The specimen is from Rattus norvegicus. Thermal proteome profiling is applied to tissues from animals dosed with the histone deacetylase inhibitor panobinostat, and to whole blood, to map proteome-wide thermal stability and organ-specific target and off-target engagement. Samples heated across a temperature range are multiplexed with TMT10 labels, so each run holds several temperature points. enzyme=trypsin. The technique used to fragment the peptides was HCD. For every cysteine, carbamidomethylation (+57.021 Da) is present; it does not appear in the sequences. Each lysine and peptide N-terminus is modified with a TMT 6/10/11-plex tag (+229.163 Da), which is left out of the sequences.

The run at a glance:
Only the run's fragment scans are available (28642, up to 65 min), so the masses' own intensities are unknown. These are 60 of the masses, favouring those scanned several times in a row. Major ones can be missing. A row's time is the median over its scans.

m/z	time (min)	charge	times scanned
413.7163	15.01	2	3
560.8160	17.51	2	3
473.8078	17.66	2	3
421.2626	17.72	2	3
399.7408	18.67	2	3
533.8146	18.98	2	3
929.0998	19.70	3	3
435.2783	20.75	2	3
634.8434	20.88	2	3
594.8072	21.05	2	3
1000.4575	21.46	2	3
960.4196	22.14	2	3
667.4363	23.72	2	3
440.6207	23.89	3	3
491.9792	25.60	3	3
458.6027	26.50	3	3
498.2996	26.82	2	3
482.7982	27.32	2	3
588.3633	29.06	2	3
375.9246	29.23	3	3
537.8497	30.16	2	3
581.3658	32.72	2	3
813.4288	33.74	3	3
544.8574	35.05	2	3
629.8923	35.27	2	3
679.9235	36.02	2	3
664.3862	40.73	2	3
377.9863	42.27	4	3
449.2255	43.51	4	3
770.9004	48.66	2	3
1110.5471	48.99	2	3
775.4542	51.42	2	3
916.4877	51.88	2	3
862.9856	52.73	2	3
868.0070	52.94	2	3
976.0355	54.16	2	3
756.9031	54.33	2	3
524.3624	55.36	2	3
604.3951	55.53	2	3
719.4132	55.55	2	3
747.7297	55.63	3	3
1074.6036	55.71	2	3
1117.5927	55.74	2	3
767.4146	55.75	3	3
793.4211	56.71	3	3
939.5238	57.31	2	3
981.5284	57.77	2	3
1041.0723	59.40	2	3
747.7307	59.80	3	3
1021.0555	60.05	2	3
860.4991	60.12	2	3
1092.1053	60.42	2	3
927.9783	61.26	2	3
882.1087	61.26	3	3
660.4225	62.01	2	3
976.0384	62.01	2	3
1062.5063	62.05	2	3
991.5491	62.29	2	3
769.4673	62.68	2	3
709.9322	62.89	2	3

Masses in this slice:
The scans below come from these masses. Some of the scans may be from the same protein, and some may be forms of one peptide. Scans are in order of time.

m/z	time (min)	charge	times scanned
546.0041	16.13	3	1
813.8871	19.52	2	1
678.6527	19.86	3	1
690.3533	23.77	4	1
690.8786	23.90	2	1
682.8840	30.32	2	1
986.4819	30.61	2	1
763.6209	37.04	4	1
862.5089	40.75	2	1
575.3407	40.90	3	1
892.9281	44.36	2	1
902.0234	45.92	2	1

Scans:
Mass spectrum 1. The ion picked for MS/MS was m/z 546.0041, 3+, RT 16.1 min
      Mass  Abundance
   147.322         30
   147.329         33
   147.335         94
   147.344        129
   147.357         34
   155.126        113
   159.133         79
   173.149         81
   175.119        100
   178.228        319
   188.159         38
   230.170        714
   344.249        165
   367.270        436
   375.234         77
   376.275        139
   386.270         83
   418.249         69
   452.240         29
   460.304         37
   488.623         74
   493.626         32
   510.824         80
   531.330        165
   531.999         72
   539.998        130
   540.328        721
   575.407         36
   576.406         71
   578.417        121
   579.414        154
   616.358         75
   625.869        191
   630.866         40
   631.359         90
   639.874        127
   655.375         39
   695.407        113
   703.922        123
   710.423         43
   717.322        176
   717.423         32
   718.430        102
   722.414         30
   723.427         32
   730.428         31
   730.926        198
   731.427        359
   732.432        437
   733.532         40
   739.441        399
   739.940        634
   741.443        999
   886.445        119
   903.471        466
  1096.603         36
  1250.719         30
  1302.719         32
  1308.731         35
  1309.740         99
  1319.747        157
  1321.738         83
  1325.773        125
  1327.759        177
Fragment ions:
mz,ion
230.170,cleaved tag
367.270,y2(2+)
376.275,y1
386.270,b1
452.240,b6(2+)
460.304,y4(2+)
510.824,y5(2+)
539.998,p-H2O(3+)
540.328,p-NH3(3+)
616.358,b3
625.869,y7(2+)
630.866,b7(2+)
733.532,y2
886.445,b6-NH3
903.471,b6
Likeliest peptide: RTETADKK 0.98

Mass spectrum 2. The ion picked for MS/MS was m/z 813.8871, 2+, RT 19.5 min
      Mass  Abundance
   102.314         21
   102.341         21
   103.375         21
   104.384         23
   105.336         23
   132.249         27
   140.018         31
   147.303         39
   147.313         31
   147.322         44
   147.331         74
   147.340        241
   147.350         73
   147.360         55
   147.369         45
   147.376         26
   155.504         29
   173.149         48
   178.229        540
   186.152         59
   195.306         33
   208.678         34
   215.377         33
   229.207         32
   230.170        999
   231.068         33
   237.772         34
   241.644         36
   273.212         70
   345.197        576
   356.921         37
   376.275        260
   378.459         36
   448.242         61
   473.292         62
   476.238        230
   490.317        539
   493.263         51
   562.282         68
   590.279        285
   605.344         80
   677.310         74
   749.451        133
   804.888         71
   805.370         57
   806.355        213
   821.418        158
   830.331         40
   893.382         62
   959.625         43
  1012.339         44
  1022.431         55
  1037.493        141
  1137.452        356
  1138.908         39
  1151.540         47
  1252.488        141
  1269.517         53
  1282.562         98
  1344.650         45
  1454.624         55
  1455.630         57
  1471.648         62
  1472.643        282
Fragment ions:
mz,ion
230.170,cleaved tag
345.197,b1
376.275,y1
448.242,a2
473.292,y2-NH3
476.238,b2
490.317,y2
562.282,a3
590.279,b3
605.344,y3
677.310,b4
804.888,p-H2O(2+)
805.370,p-NH3(2+)
806.355,b5
821.418,y5
893.382,b6
1022.431,b7
1037.493,y7
1137.452,b8
1151.540,y8
Likeliest peptide: DMNSESEDNK 0.99

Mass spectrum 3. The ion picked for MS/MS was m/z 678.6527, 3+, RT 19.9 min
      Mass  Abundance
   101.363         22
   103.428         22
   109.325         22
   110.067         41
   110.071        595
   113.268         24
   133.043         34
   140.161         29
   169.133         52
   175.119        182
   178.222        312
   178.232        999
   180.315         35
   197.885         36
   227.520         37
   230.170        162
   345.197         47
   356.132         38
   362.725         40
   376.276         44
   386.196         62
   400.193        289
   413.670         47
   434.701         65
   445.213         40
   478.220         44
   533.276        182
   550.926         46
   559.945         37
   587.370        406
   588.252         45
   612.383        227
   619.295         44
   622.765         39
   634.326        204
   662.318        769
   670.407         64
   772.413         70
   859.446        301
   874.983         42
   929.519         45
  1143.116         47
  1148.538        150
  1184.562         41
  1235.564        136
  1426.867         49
Fragment ions:
mz,ion
110.071,Imm-H
133.043,Imm-C(cam)
175.119,y1
230.170,cleaved tag
345.197,b1
400.193,b5(2+)
434.701,b6-H2O(2+)
478.220,b7-H2O(2+)
533.276,b3
588.252,b9(2+)
612.383,y6
622.765,b10-H2O(2+)
634.326,a4
662.318,b4
772.413,y7
859.446,y8
1148.538,y11
1235.564,y12
Likeliest peptide: DTSEHSSSDSCPVAAVR 0.99

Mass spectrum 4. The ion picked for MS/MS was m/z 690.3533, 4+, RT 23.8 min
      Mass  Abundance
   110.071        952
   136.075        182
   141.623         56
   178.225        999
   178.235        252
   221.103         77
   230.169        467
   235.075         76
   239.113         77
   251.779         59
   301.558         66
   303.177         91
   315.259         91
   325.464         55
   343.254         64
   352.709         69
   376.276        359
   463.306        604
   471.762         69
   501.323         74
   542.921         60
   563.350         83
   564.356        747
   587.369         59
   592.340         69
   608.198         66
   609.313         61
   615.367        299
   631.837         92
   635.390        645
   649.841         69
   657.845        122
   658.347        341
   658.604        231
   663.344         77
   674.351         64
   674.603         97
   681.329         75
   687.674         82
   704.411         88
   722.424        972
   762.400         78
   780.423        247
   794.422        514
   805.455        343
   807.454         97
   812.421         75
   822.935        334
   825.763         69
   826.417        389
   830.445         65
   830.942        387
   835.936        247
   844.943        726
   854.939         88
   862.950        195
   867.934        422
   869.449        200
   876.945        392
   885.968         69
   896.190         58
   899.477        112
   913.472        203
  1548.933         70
Fragment ions:
mz,ion
110.071,Imm-H
136.075,Imm-Y
221.103,internal TH-H2O
230.169,cleaved tag
235.075,internal M[Oxidation]S
239.113,internal TH
315.259,a1
343.254,b1
352.709,y5-H2O(2+)
376.276,y1
463.306,y2
501.323,b3
564.356,y3
587.369,a4
615.367,b4
635.390,y4
674.351,p-CH4SO(4+)
674.603,p-CH4SO(4+)+i
704.411,y5-H2O
722.424,y5
762.400,b5
826.417,b13(2+)
867.934,b14-H2O(2+)
869.449,y6
876.945,b14(2+)
Likeliest peptide: LGTNM[Oxidation]YSASRPVETHM[Oxidation]SATSK 0.99

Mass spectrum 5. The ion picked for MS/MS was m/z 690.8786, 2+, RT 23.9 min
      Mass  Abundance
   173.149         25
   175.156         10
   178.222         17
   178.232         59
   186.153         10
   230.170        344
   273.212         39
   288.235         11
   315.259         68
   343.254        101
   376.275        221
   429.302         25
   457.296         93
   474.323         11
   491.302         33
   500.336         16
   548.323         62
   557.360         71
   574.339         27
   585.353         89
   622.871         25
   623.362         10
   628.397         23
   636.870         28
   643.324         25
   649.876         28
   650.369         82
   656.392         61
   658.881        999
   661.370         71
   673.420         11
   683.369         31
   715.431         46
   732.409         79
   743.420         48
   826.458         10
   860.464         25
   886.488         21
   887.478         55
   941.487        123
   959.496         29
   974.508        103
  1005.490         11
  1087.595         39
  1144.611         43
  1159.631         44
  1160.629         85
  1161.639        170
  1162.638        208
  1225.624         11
Fragment ions:
mz,ion
230.170,cleaved tag
315.259,a1
343.254,b1
376.275,y1
429.302,a2
457.296,b2
491.302,y2
557.360,a3
574.339,y3-CH4SO
585.353,b3
628.397,a4
656.392,b4
658.881,p-CH4SO(2+)
661.370,y4-CH4SO
715.431,a5
732.409,y5-CH4SO
743.420,b5
826.458,b6-CH4SO
860.464,y6-CH4SO
941.487,b7-CH4SO
974.508,y7-CH4SO
1005.490,b7
Likeliest peptide: LNQASM[Oxidation]DK 0.99

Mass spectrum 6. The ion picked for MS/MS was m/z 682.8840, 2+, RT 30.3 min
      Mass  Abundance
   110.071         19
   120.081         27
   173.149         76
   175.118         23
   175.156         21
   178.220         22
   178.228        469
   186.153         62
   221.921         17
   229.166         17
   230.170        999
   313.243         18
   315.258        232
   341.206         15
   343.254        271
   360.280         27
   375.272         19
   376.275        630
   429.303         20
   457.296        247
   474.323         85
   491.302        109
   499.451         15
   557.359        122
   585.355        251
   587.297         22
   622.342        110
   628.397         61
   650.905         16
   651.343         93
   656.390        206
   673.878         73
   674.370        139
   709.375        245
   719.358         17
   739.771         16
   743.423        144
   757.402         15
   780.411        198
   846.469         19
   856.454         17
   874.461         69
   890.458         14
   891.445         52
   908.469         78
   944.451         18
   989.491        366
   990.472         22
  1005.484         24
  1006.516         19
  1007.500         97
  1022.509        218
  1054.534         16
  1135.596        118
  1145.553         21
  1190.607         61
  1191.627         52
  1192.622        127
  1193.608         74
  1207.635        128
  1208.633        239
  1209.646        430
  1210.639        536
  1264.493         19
Relative to scan 5, the neutral mass is about 15.99 Da lighter. Shared peaks include scan 5's b1, b2, b3, b4, b5, y1 and y2. Shifted by that mass: that scan's b7 to 989.491.
Fragment ions:
mz,ion
230.170,cleaved tag
315.258,a1
343.254,b1
376.275,y1
429.303,a2
457.296,b2
491.302,y2
557.359,a3
585.355,b3
622.342,y3
628.397,a4
656.390,b4
673.878,p-H2O(2+)
674.370,p-NH3(2+)
709.375,y4
743.423,b5
780.411,y5
846.469,a6
856.454,b6-H2O
874.461,b6
890.458,y6-H2O
891.445,y6-NH3
908.469,y6
989.491,b7
1005.484,y7-NH3
1022.509,y7
Likeliest peptide: LNQASMDK 0.99

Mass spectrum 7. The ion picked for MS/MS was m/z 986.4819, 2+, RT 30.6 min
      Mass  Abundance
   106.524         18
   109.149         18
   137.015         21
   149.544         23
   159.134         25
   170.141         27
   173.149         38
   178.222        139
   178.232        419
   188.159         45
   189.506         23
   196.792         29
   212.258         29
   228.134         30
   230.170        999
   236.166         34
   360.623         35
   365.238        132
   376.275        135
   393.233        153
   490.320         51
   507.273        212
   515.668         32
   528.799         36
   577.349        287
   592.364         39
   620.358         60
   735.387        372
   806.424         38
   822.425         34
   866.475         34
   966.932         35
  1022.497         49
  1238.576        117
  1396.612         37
Fragment ions:
mz,ion
228.134,internal NL
230.170,cleaved tag
365.238,a1
376.275,y1
393.233,b1
490.320,y2
507.273,b2
577.349,y3
592.364,a3
620.358,b3
735.387,b4
806.424,b5
1022.497,b7
Likeliest peptide: YNLDASEEEDSNK 0.99

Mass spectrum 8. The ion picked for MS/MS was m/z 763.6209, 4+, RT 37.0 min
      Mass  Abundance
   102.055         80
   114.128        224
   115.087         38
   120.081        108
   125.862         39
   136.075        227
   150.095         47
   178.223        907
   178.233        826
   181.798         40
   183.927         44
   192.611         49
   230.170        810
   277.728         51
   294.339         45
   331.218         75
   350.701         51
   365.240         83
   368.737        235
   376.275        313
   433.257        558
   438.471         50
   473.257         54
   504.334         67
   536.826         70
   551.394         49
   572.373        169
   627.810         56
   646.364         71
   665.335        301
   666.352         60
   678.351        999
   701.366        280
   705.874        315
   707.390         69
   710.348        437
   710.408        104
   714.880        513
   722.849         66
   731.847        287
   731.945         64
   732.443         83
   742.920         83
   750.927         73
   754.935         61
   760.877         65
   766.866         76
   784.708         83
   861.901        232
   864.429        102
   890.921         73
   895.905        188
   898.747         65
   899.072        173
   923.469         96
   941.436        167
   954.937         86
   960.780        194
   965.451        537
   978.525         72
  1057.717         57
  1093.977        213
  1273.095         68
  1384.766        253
Fragment ions:
mz,ion
102.055,Imm-E
120.081,Imm-F
136.075,Imm-Y
230.170,cleaved tag
331.218,a1
368.737,y4(2+)
376.275,y1
433.257,y5(2+)
473.257,b2
572.373,y3-NH3
665.335,y9(2+)
701.366,b4
722.849,y10(2+)
760.877,b10(2+)
861.901,b12(2+)
864.429,b5
954.937,b14(2+)
1093.977,b16(2+)
Likeliest peptide: ENVEYIEREESDGEYDEFGRK 0.99

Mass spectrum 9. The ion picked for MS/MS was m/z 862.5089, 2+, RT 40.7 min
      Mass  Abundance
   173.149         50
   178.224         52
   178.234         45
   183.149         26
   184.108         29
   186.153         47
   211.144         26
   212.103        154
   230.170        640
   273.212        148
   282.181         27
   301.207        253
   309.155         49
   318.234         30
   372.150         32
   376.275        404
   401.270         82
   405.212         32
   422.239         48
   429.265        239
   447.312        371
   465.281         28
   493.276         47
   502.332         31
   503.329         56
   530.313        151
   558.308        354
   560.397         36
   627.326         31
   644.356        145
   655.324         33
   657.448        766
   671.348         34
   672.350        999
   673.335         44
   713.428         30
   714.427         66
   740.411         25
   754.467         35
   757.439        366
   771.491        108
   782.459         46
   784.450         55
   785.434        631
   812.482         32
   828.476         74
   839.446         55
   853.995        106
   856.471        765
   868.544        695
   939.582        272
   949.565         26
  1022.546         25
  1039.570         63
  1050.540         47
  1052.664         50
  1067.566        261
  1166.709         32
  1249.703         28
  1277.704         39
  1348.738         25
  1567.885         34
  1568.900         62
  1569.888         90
Fragment ions:
mz,ion
183.149,internal PL-CO
184.108,internal PN-CO
211.144,internal PL
212.103,internal PN
230.170,cleaved tag
273.212,a1
282.181,internal IAP
301.207,b1
309.155,internal PNP
372.150,internal QEN
376.275,y1
401.270,a2
422.239,internal PNPL
429.265,b2
447.312,y2
493.276,internal PNPLA
530.313,a3
558.308,b3
560.397,y3
644.356,a4
655.324,b4-NH3
657.448,y4
672.350,b4
754.467,y5-NH3
757.439,a5
771.491,y5
785.434,b5
828.476,a6
839.446,b6-NH3
853.995,p-NH3(2+)
856.471,b6
868.544,y6
939.582,y7
1039.570,a8
1050.540,b8-NH3
1052.664,y8
1067.566,b8
1166.709,y9
1249.703,a10
1277.704,b10
1348.738,b11
Likeliest peptide: AQENIAPNPLAK 0.99

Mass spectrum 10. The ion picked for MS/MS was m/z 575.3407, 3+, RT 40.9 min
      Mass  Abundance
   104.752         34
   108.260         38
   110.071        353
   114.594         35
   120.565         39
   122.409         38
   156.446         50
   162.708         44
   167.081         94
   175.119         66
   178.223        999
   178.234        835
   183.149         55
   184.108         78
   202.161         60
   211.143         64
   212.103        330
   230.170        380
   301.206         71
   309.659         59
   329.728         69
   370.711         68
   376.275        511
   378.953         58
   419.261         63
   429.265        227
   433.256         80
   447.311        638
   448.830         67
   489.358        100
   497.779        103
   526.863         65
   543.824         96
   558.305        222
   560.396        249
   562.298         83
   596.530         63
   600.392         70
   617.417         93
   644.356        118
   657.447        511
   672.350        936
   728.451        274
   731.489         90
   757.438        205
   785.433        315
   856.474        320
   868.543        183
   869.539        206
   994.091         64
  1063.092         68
The same neutral mass as scan 9, at another charge and at about the same time. Recurring here: that scan's b4, b5, b6, y1, y2, y3, y4 and y6.
Fragment ions:
mz,ion
183.149,internal PL-CO
184.108,internal PN-CO
211.143,internal PL
212.103,internal PN
230.170,cleaved tag
301.206,b1
376.275,y1
429.265,b2
447.311,y2
558.305,b3
560.396,y3
644.356,a4
657.447,y4
672.350,b4
757.438,a5
785.433,b5
856.474,b6
868.543,y6
Likeliest peptide: AQENIAPNPLAK 0.99

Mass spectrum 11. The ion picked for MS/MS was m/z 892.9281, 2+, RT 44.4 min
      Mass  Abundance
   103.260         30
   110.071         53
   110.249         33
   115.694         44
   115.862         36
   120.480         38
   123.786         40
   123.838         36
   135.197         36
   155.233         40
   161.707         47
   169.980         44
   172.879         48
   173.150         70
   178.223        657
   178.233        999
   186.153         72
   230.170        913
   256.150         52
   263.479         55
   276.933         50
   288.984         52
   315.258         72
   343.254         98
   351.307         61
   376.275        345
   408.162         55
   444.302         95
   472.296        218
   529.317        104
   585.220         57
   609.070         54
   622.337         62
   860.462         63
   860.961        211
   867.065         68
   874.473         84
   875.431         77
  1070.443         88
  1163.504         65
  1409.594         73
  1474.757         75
Fragment ions:
mz,ion
230.170,cleaved tag
315.258,a1
343.254,b1
376.275,y1
444.302,a2
472.296,b2
529.317,b3
622.337,y3
875.431,b5
1070.443,y6
1163.504,b7
1409.594,b9
Likeliest peptide: LEGWCCQMDK 0.99

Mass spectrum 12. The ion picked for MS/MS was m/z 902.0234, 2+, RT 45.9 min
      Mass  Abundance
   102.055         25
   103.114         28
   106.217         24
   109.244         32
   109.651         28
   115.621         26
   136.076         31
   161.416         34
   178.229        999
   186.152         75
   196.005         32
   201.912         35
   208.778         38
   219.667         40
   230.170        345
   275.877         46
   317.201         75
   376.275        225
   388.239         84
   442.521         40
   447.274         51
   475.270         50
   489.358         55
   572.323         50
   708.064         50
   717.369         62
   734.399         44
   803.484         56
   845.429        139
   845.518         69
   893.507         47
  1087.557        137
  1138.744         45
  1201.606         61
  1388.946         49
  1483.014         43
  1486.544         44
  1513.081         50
Fragment ions:
mz,ion
102.055,Imm-E
230.170,cleaved tag
317.201,b1
376.275,y1
388.239,b2
447.274,a3
475.270,b3
489.358,y2
717.369,b5
845.429,b6
845.518,y5
893.507,p-NH3(2+)
1087.557,b8
1201.606,b9
Likeliest peptide: SASQNQIENLIK 0.99

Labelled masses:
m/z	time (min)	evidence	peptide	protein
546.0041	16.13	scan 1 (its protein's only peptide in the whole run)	RTETADKK	Map7 (rests on one peptide)
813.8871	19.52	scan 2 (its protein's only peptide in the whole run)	DMNSESEDNK	Rpgr (rests on one peptide)
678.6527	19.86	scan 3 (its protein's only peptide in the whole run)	DTSEHSSSDSCPVAAVR	Arhgap29 (rests on one peptide)
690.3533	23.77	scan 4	LGTNM[Oxidation]YSASRPVETHM[Oxidation]SATSK	Oscp1
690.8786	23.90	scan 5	LNQASM[Oxidation]DK	Oscp1
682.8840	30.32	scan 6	LNQASMDK	Oscp1
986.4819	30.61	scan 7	YNLDASEEEDSNK	Zranb2
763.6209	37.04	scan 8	ENVEYIEREESDGEYDEFGRK	Zranb2
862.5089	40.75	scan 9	AQENIAPNPLAK	Oscp1
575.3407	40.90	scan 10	AQENIAPNPLAK	Oscp1
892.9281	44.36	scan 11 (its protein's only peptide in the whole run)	LEGWCCQMDK	Dlgap4 (rests on one peptide)
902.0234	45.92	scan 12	SASQNQIENLIK	Spag17

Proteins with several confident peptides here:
- Scans 4, 5, 6, 9 and 10: 3 peptides of Protein OSCP1 (Oscp1, Q4QQS3). These scans cover residues 82-89, 246-266 and 272-283 of its 379 residues.
- Scans 7 and 8: 2 peptides of Zinc finger Ran-binding domain-containing protein 2 (Zranb2, O35986). These scans cover residues 110-130 and 183-195 of its 330 residues.